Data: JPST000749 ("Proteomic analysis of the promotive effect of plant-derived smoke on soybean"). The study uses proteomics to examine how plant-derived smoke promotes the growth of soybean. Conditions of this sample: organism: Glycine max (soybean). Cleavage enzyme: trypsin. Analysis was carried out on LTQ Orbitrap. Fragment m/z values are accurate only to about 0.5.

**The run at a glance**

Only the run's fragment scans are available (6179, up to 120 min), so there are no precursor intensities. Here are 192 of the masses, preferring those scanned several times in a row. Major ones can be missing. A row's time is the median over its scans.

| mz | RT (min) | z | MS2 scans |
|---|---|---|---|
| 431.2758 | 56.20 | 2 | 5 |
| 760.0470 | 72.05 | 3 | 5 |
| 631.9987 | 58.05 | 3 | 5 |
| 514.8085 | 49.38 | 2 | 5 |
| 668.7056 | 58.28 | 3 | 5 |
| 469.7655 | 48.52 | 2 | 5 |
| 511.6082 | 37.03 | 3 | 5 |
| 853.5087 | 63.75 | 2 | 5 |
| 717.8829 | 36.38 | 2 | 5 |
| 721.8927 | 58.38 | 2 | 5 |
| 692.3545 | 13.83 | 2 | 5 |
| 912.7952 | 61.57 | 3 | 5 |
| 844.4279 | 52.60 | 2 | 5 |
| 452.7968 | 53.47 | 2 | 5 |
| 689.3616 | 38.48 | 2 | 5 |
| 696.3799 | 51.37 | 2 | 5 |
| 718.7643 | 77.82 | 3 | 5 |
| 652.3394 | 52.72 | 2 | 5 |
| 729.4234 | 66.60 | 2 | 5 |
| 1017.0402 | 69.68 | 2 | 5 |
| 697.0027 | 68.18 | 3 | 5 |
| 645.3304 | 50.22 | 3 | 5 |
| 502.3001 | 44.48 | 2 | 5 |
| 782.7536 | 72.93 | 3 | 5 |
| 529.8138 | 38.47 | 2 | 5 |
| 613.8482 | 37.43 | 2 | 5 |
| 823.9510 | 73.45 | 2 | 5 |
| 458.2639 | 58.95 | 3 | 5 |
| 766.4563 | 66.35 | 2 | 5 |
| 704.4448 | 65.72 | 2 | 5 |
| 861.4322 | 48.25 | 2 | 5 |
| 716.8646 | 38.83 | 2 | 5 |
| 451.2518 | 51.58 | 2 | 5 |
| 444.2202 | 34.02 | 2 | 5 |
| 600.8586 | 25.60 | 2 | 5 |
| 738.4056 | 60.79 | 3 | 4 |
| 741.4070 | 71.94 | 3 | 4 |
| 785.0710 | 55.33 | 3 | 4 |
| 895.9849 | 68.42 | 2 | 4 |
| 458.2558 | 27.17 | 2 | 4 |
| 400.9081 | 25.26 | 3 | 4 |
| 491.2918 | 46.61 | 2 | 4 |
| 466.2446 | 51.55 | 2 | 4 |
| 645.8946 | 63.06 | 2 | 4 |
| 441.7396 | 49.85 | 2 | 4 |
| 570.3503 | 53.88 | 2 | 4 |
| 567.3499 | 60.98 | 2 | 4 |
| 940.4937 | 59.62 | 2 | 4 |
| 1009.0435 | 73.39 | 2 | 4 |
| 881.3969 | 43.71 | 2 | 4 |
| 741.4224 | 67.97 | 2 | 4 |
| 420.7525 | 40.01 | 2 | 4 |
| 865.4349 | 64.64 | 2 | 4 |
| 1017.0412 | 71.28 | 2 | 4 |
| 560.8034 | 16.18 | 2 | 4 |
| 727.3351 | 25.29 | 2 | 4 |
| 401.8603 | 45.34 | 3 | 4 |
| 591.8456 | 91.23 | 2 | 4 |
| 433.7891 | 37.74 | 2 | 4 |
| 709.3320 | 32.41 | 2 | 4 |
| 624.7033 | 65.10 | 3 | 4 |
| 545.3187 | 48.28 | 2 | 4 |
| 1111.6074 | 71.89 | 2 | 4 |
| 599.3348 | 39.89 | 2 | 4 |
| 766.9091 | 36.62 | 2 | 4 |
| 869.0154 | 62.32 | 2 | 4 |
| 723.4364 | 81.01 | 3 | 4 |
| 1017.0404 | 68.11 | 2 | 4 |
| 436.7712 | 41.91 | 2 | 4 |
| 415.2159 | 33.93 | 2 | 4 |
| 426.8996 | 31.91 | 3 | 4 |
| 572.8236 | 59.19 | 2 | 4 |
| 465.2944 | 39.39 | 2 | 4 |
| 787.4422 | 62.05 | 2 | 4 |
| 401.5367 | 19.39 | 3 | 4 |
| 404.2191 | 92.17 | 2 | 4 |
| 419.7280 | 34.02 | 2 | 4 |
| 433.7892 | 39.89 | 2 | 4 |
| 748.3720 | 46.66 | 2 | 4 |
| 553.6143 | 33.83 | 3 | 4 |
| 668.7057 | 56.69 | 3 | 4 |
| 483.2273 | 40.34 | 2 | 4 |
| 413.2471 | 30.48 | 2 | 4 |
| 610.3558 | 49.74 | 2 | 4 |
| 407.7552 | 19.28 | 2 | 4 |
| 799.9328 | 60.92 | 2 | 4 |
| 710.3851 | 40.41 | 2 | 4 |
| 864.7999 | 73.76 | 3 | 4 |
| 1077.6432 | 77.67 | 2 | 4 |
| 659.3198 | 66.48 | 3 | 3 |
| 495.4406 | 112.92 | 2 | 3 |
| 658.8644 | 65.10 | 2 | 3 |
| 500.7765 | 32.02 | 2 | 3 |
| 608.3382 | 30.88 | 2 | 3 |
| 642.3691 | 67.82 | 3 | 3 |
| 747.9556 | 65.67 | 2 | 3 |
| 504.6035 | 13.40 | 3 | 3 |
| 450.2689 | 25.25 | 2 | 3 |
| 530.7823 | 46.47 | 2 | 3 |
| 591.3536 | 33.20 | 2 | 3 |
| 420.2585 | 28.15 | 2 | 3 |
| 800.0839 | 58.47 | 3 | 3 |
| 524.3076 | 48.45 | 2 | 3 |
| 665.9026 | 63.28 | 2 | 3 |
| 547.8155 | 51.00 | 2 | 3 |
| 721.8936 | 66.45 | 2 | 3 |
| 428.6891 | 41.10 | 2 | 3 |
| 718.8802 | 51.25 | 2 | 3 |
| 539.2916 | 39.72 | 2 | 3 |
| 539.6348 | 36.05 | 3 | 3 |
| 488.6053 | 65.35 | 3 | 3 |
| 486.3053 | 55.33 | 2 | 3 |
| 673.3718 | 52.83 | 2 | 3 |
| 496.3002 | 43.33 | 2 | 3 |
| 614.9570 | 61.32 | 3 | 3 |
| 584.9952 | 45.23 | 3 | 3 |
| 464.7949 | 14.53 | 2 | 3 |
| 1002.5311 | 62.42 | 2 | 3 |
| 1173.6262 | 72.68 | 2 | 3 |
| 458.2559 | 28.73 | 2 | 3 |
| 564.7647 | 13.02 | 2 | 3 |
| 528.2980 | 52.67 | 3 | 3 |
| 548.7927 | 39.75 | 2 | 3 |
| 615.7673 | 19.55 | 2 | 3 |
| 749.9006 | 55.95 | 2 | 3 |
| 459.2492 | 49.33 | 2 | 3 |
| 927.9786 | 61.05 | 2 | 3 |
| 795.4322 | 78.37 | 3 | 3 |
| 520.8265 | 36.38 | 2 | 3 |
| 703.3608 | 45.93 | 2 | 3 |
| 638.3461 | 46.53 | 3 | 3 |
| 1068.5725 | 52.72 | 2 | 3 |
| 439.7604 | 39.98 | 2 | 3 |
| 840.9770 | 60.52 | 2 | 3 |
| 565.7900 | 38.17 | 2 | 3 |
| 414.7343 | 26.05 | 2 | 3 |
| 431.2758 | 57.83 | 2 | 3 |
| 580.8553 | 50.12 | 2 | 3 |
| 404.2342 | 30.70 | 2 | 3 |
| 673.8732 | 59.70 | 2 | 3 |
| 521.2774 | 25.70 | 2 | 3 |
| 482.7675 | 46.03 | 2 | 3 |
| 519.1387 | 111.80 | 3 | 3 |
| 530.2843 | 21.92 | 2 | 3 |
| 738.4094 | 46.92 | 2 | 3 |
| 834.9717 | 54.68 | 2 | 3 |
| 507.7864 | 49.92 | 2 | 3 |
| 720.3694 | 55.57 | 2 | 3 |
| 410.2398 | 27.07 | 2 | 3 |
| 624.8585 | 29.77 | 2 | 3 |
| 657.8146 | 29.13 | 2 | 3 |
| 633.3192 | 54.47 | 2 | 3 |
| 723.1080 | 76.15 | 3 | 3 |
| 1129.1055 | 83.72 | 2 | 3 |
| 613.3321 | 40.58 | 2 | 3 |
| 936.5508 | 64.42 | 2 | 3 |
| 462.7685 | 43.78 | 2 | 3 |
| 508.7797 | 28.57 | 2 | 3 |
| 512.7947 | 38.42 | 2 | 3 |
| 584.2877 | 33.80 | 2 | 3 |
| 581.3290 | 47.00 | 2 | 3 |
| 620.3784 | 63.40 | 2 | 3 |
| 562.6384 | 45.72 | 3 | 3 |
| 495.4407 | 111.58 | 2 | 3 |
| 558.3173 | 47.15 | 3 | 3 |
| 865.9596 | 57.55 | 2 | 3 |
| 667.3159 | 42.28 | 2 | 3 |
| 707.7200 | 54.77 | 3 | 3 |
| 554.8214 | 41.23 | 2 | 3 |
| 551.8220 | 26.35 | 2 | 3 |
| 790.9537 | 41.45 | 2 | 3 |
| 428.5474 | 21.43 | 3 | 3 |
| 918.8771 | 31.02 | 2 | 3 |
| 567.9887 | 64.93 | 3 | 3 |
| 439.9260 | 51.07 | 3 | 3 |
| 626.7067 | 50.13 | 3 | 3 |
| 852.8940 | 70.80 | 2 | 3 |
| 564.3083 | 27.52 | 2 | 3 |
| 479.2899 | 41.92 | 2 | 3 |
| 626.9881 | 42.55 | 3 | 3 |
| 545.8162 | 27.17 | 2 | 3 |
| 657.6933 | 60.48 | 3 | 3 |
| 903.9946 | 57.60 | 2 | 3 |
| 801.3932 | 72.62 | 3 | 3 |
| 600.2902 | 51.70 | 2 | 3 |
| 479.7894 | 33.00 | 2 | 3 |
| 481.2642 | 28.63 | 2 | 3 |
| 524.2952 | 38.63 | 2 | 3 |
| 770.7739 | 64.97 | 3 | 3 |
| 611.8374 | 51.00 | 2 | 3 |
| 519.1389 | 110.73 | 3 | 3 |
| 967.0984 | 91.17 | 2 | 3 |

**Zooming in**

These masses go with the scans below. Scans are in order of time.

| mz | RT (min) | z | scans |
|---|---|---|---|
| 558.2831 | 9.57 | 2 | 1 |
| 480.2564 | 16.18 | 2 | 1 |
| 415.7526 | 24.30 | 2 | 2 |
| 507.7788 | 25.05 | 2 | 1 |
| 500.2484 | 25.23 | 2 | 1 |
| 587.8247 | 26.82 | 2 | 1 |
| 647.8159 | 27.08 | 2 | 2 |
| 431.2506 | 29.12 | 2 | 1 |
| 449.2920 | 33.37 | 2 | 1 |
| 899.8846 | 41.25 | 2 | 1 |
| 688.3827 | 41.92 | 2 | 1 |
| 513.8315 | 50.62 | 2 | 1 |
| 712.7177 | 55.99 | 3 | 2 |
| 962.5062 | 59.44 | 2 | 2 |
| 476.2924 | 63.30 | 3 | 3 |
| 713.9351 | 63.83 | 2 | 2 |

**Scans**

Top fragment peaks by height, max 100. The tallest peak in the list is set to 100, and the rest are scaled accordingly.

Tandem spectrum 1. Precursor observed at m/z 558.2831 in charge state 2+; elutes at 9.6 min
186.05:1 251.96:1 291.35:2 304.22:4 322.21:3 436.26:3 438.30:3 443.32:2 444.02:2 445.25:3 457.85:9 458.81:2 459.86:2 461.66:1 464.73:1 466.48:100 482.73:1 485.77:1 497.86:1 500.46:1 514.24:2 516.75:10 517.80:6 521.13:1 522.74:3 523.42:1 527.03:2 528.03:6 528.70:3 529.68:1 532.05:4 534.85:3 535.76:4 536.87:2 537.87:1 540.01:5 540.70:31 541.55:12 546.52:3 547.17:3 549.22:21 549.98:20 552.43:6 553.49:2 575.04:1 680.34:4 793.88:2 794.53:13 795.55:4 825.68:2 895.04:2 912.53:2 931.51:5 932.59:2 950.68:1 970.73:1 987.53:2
Assigned peaks: y8++ = 466.48, parent-H2O++ = 549.22, y7+ = 794.53, y5+ = 552.43, y8+ = 931.51, b3-H2O+ = 304.22, y7+ M+1 = 795.55, y6+ = 680.34, b3+ = 322.21, y9++ = 522.74, y4+ = 438.30, b4+ = 436.26, y8+ M+1 = 932.59, y3+ = 291.35, y5+ M+1 = 553.49, b8+ = 912.53
Suggested sequence: AIHNQNFSGK - 0.99

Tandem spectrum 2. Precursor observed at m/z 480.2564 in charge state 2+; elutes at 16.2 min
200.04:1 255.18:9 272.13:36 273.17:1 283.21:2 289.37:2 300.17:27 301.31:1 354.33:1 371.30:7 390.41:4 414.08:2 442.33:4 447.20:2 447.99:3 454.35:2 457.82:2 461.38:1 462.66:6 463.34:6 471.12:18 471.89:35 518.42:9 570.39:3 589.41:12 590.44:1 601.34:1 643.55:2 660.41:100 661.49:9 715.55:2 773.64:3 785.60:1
Assigned peaks: y6+ = 660.41, a2+ = 272.13, b2+ = 300.17, parent-H2O++ = 471.12, y5+ = 589.41, y6+ M+1 = 661.49, y4+ = 518.42, b3+ = 371.30, y3+ = 390.41, b4+ = 442.33, b5+ = 570.39, y7+ = 773.64, y2+ = 289.37, y5+ M+1 = 590.44
Suggested sequence: WIAAQTNR - 0.99

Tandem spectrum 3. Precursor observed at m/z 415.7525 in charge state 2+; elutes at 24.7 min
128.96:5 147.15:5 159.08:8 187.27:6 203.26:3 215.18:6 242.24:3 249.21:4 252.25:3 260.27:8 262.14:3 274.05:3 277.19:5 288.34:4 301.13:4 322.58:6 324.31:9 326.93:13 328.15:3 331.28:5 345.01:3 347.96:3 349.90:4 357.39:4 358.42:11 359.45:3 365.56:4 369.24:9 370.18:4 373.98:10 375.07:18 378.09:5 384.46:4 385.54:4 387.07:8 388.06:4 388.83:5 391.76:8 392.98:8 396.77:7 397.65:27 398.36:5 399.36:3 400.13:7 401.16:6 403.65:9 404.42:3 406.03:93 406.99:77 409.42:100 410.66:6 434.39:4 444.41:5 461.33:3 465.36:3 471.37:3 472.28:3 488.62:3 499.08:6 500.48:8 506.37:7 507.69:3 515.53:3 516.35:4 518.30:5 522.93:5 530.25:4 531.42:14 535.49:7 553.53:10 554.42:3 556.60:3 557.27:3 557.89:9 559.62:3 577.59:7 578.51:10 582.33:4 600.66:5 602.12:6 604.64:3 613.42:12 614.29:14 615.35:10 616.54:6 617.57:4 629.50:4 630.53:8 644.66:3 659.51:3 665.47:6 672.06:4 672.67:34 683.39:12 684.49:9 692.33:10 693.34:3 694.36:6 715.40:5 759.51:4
Assigned peaks: y6+ = 672.67, b6+ = 613.42, b4-H2O+ = 369.24, b2+ = 159.08, b4+ = 387.07, b5+ = 500.48, y1+ = 147.15, y4+ = 444.41, y3+ = 331.28, y7+ = 759.51
Suggested sequence: ASDLILAK - 0.98

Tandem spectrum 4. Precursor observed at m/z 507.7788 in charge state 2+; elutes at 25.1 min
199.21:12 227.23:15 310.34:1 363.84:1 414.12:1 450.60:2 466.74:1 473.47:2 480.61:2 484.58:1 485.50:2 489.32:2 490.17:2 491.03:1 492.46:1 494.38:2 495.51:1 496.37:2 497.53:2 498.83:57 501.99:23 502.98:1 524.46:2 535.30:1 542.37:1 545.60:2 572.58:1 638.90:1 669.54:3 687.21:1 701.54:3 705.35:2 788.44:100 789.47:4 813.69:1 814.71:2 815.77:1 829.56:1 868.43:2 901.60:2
Assigned peaks: y6+ = 788.44, parent-H2O++ = 498.83, b2+ = 227.23, a2+ = 199.21, y6+ M+1 = 789.47, y5+ = 701.54, b6+ = 705.35, y7+ = 901.60, y3+ = 473.47
Suggested sequence: IISEVYYK - 0.99

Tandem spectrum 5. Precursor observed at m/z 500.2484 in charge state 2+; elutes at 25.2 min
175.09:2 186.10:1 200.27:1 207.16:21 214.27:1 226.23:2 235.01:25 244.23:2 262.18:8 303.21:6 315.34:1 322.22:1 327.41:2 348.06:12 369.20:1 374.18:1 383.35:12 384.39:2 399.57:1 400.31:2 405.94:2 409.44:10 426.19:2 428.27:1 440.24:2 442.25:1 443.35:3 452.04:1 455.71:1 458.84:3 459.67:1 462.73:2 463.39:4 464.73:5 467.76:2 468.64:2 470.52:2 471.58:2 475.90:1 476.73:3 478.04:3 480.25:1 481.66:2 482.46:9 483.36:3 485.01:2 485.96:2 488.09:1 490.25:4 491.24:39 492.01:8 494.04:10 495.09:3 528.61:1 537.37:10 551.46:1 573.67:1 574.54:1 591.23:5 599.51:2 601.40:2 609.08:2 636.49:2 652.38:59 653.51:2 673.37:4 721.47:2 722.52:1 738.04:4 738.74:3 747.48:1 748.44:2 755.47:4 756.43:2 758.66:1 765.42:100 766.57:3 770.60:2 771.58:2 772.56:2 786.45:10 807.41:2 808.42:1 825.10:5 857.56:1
Assigned peaks: y6+ = 765.42, y5+ = 652.38, parent-H2O++ = 491.24, b2+ = 235.01, a2+ = 207.16, b3+ = 348.06, y6++ = 383.35, y3+ = 409.44, y4+ = 537.37, y2+ = 262.18, b5+ = 591.23, y7++ = 464.73, b4+ = 463.39, y6+ M+1 = 766.57, y1+ = 175.09, y2-H2O+ = 244.23, b6-NH3+ = 721.47, y5+ M+1 = 653.51, b6-NH3+ M+1 = 722.52
Suggested sequence: AYIDQFSR - 0.99

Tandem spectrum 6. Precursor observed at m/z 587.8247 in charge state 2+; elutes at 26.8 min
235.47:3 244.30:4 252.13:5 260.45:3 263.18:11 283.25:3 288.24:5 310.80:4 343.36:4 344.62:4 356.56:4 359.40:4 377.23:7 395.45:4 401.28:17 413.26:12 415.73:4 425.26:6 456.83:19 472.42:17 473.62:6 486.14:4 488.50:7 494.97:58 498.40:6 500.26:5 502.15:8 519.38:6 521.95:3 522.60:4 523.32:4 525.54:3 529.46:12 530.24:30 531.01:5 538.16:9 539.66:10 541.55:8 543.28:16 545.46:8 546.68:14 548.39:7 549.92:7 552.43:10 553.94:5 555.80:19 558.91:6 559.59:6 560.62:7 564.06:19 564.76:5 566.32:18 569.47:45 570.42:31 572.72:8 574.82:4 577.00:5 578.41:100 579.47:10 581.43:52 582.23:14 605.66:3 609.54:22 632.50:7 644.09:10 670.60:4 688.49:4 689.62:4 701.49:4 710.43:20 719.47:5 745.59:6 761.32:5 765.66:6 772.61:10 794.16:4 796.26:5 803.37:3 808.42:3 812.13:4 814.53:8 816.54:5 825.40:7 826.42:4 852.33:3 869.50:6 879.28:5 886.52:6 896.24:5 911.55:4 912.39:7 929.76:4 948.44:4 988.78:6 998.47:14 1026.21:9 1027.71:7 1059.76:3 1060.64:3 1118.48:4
Assigned peaks: y8++ = 494.97, y9++ = 530.24, y5+ = 609.54, y6+ = 710.43, b5+ = 564.06, y4+ = 472.42, y3+ = 401.28, b9+ = 998.47, y7++ = 413.26, y7+ = 825.40, y4+ M+1 = 473.62, y2+ = 288.24, y7+ M+1 = 826.42, y7-NH3+ = 808.42
Suggested sequence: LAYDTHAIIR isolated at M+2 - 0.90

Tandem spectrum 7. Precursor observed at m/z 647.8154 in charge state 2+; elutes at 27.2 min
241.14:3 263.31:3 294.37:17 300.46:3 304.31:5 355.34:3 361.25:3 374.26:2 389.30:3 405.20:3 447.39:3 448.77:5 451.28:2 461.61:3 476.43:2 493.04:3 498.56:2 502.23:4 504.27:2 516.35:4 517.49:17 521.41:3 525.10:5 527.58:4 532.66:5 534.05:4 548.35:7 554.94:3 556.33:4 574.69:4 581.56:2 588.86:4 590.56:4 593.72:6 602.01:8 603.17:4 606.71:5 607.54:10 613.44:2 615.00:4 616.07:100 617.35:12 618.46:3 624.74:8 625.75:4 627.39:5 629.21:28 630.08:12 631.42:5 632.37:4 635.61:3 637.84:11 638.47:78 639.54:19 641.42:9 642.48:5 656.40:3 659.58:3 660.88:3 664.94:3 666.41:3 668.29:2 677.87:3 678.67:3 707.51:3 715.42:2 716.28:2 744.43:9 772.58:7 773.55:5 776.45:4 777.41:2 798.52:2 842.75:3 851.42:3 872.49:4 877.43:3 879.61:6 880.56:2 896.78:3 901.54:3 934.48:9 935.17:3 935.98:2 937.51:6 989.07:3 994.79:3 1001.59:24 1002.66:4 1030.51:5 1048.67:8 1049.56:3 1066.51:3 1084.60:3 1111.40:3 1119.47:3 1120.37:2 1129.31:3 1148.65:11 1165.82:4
Assigned peaks: y5+ = 616.07, y4+ = 517.49, parent-H2O++ = 637.84, y7+ = 772.58, y9+ = 1030.51, y2+ = 304.31, b7+ = 776.45, b8-H2O+ = 872.49, y8+ = 901.54, b3-H2O+ = 374.26, b7+ M+1 = 777.41, y6+ = 715.42
Suggested sequence: FDEEGVVNVER isolated at M+2 - 0.65

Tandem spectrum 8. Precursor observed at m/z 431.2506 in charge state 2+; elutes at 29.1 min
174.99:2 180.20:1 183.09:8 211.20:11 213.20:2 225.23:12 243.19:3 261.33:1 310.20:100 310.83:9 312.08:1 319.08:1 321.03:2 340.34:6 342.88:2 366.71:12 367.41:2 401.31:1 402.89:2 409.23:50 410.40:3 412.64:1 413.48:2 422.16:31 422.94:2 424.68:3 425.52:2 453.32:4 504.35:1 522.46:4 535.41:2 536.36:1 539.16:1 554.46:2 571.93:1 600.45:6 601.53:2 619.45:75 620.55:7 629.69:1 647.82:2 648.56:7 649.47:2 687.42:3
Assigned peaks: y5++ = 310.20, y5+ = 619.45, y3+ = 409.23, parent-H2O++ = 422.16, b2-H2O+ = 225.23, y5+ M+1 = 620.55, b3+ = 340.34, b4+ = 453.32, y4+ = 522.46, y3+ M+1 = 410.40, b2+ = 243.19, b6+ = 687.42, y6++ = 367.41
Suggested sequence: KNPLAYR - 0.75; GKGPLSFR - 0.20
Different peptides fit this precursor.

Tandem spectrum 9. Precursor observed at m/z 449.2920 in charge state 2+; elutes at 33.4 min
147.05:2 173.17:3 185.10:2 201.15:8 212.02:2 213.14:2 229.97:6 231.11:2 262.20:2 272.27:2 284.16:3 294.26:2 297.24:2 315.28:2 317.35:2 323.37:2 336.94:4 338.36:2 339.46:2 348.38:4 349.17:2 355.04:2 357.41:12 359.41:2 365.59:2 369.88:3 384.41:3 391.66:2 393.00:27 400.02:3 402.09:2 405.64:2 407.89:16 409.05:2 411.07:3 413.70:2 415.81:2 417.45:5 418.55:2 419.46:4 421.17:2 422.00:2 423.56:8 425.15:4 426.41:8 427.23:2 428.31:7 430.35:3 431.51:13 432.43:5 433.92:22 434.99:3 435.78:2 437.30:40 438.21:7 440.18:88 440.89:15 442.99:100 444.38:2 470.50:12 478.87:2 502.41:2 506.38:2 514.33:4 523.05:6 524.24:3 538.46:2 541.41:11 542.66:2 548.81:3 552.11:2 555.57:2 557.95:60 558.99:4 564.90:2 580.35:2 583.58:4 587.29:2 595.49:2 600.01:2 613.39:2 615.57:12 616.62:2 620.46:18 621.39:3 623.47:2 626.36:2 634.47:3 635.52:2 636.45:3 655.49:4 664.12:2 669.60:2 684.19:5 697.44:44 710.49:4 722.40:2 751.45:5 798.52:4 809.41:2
Assigned peaks: parent-H2O++ = 440.18, y6+ = 697.44, b6-H2O+ = 620.46, y4+ = 470.50, y3+ = 357.41, b5+ = 541.41, b2+ = 201.15, b4+ = 428.31, b7+ = 751.45, y5+ = 583.58, y7+ = 798.52, a2+ = 173.17, y1+ = 147.05, b3+ = 315.28
Suggested sequence: VTNIIPLK - 0.99

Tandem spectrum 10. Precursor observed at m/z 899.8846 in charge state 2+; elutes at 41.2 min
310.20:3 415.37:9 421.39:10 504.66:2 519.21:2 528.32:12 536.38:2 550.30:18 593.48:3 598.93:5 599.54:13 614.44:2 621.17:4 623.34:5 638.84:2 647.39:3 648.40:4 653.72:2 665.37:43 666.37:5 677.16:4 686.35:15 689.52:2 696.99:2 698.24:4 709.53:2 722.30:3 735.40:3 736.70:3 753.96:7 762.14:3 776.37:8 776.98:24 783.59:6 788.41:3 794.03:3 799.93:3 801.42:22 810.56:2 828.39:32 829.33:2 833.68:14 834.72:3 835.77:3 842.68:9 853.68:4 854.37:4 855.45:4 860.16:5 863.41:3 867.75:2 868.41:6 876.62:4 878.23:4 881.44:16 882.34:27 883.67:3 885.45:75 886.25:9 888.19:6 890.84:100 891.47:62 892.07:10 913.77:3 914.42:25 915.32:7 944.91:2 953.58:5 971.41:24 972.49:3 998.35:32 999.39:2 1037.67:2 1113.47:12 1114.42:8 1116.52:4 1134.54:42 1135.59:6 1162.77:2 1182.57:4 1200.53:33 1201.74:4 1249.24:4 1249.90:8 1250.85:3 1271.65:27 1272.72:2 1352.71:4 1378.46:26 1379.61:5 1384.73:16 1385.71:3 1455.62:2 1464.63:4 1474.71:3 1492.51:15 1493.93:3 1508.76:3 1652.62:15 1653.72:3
Assigned peaks: parent-H2O++ = 890.84, y7+ = 885.45, y5+ = 665.37, b11+ = 1134.54, y10+ = 1200.53, y8+ = 998.35, y6+ = 828.39, y11+ = 1271.65, b13+ = 1378.46, b9+ = 914.42, b10+ = 971.41, b8+ = 801.42, y4+ = 550.30, y12+ = 1384.73, b14+ = 1492.51, b7+ = 686.35, b15+ = 1652.62, y15-H2O++ = 833.68, b6+ = 599.54, y9+ = 1113.47, b5+ = 528.32, y3+ = 421.39, b4+ = 415.37, y15++ = 842.68, y9+ M+1 = 1114.42, b9+ M+1 = 915.32, y7-NH3+ = 868.41, b11+ M+1 = 1135.59, b10-H2O+ = 953.58, b13+ M+1 = 1379.61, y5+ M+1 = 666.37, b11-H2O+ = 1116.52, y10-H2O+ = 1182.57, y12+ M+1 = 1385.71, b15+ M+1 = 1653.72, b14-H2O+ = 1474.71, b10+ M+1 = 972.49, y8+ M+1 = 999.39, y6+ M+1 = 829.33, y13+ = 1455.62, y11+ M+1 = 1272.72
Suggested sequence: DPMAIASDLGYDENC[Carbamidomethyl]K - 0.99

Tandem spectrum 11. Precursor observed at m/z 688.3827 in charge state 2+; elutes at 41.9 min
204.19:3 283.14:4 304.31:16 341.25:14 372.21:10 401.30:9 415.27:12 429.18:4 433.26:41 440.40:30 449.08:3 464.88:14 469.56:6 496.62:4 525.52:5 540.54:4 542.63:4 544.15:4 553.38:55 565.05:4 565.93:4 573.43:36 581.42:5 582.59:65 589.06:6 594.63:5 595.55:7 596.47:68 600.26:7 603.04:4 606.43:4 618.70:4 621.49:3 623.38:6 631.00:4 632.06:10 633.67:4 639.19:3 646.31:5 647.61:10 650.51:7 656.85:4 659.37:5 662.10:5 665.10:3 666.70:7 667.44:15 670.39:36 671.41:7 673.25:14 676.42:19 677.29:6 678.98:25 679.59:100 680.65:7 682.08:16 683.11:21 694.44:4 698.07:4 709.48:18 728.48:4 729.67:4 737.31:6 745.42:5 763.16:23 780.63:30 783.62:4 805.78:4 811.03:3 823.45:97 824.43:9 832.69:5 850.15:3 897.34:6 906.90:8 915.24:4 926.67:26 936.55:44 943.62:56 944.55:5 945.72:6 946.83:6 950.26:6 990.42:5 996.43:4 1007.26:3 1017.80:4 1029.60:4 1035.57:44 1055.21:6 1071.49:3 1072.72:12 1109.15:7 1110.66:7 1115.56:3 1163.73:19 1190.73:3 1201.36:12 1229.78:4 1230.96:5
Assigned peaks: parent-H2O++ = 679.59, y6+ = 823.45, y4+ = 596.47, y9++ = 582.59, b8+ = 943.62, b5+ = 553.38, y7+ = 936.55, y8+ = 1035.57, y3+ = 433.26, y9-H2O++ = 573.43, b7+ = 780.63, b4+ = 440.40, b8-NH3+ = 926.67, y9+ = 1163.73, y5+ = 709.48, y2+ = 304.31, b6+ = 667.44, b3+ = 341.25, b9+ = 1072.72, y3-H2O+ = 415.27, y10++ = 632.06, y6+ M+1 = 824.43, b6-NH3+ = 650.51, b8+ M+1 = 944.55
Suggested sequence: LVQVLNIYEER - 0.99

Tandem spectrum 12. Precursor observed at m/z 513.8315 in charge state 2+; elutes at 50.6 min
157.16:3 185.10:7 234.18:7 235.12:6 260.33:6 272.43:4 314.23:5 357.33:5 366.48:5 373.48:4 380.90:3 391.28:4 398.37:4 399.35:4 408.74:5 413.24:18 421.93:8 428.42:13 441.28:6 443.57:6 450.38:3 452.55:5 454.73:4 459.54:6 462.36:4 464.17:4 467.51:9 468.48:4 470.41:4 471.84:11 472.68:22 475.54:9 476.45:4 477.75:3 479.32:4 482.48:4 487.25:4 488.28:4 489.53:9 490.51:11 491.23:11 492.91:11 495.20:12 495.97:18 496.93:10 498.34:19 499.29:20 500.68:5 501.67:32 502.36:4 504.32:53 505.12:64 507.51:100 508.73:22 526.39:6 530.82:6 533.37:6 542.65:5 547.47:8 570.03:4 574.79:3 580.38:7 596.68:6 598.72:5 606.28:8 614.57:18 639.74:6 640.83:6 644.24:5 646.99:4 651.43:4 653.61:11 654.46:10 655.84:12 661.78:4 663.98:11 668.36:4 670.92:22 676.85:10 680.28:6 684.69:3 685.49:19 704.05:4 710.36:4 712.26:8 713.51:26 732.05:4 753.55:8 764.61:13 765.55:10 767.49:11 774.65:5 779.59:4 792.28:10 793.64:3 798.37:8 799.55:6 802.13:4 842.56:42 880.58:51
Assigned peaks: parent-H2O++ = 505.12, b8+ = 880.58, y7+ = 842.56, y6+ = 713.51, a5+ = 498.34, b4+ = 413.24, y5+ = 614.57, b7+ = 767.49, y7++ = 421.93, b2+ = 185.10, b5+ = 526.39, y2+ = 260.33, b3+ = 314.23, a2+ = 157.16
Suggested sequence: ALEVIQLLK - 0.99

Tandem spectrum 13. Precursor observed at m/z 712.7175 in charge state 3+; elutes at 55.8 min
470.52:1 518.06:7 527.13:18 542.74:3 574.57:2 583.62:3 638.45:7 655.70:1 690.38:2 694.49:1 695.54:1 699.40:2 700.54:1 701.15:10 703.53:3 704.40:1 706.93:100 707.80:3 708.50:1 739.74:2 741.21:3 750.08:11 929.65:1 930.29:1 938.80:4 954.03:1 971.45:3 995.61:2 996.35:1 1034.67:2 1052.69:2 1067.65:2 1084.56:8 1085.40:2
Assigned peaks: parent-H2O+++ = 706.93, y10++ = 527.13, b13++ = 750.08, b9+ = 1084.56, y6+ = 638.45, y10-H2O++ = 518.06, y11++ = 583.62, b8+ = 971.45, b9++ = 542.74, b12++ = 699.40, b9+ M+1 = 1085.40, y10+ = 1052.69
Suggested sequence: IFFANNTYLPSETPAPLLK - 0.90

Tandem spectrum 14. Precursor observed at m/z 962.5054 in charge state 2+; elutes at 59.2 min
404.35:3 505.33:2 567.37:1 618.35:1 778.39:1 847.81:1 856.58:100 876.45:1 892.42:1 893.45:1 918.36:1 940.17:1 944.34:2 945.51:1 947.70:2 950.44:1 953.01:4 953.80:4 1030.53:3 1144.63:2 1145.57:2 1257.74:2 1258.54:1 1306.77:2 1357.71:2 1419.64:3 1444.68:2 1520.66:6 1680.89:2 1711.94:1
Assigned peaks: y14++ = 856.58, b13+ = 1520.66, parent-H2O++ = 953.80, y3+ = 404.35, b9+ = 1030.53, b12+ = 1419.64, y11+ = 1444.68, y4+ = 505.33, b11+ = 1306.77, b14+ = 1680.89, y5+ = 618.35, b6+ = 567.37
Suggested sequence: LVPGLSWNYYLLTC[Carbamidomethyl]PK - 0.99

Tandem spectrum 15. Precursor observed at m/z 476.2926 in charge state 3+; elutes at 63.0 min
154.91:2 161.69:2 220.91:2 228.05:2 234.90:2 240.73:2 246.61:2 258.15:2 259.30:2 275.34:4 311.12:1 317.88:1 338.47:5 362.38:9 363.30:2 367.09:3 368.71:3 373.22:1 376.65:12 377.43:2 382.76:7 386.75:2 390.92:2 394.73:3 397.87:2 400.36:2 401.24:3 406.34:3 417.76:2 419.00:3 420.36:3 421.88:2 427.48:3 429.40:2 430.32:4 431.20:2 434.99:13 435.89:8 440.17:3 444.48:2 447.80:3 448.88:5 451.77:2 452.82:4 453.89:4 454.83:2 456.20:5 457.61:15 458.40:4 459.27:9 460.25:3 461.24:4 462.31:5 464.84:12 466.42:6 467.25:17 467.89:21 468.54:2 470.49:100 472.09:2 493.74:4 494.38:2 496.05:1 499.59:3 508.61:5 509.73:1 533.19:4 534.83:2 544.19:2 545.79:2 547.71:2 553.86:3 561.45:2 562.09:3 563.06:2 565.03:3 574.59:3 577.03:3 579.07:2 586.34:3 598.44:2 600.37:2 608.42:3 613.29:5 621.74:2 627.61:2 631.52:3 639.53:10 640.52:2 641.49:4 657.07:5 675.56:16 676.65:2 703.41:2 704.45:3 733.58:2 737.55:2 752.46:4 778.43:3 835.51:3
Assigned peaks: parent-H2O+++ = 470.49, b9-H2O++ = 467.89, y6+ = 675.56, b7++ = 376.65, b6+ = 639.53, y3+ = 362.38, y2+ = 275.34, y5+ = 574.59, b6+ M+1 = 640.52, y6+ M+1 = 676.65, y3+ M+1 = 363.30
Suggested sequence: LNIAQVLTVISQK - 0.99

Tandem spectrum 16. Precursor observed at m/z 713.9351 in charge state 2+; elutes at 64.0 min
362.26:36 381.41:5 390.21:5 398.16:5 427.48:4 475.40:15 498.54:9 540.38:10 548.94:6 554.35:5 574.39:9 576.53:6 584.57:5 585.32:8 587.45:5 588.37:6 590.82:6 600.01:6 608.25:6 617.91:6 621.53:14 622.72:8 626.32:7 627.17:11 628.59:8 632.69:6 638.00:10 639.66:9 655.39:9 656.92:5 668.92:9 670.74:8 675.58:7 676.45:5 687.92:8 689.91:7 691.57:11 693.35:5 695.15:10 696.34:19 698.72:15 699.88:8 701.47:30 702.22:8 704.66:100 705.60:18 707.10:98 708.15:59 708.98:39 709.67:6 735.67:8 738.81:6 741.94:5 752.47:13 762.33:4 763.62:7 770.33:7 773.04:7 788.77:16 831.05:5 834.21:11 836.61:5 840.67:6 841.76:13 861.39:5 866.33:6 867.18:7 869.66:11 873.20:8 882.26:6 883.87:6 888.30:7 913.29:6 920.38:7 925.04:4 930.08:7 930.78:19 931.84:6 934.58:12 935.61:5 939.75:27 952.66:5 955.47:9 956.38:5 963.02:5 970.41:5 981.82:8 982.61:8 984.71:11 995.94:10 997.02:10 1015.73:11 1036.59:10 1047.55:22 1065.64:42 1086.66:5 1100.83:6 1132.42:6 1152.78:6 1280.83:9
The same neutral mass as scan 15, in a different charge state. The peaks in common include that scan's y3+, y5+ and y6+.
Assigned peaks: parent-H2O++ = 704.66, b10+ = 1065.64, y3+ = 362.26, y7+ = 788.77, y4+ = 475.40, b6-H2O+ = 621.53, b7+ = 752.47, b9-H2O+ = 934.58, y8-H2O+ = 869.66, y9+ = 1015.73, b5+ = 540.38, y5+ = 574.39, b12+ = 1280.83, y6+ = 675.58, b11+ = 1152.78, b9+ = 952.66, y10+ = 1086.66, b8-NH3+ = 836.61
Suggested sequence: LNIAQVLTVISQK - 0.99

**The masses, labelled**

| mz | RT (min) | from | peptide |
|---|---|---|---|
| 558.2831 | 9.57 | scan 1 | AIHNQNFSGK |
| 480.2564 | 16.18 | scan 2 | WIAAQTNR |
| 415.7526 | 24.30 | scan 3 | ASDLILAK |
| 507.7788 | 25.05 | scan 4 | IISEVYYK |
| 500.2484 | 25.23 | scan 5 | AYIDQFSR |
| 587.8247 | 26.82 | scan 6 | LAYDTHAIIR isolated at M+2 |
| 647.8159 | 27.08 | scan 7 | FDEEGVVNVER isolated at M+2 (uncertain) |
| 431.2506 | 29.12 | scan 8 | KNPLAYR (uncertain) |
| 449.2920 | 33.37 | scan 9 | VTNIIPLK |
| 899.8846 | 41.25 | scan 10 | DPMAIASDLGYDENC[Carbamidomethyl]K |
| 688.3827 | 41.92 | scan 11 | LVQVLNIYEER |
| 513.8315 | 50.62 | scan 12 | ALEVIQLLK |
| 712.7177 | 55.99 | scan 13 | IFFANNTYLPSETPAPLLK |
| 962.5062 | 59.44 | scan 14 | LVPGLSWNYYLLTC[Carbamidomethyl]PK |
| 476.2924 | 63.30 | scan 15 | LNIAQVLTVISQK |
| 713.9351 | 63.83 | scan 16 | LNIAQVLTVISQK |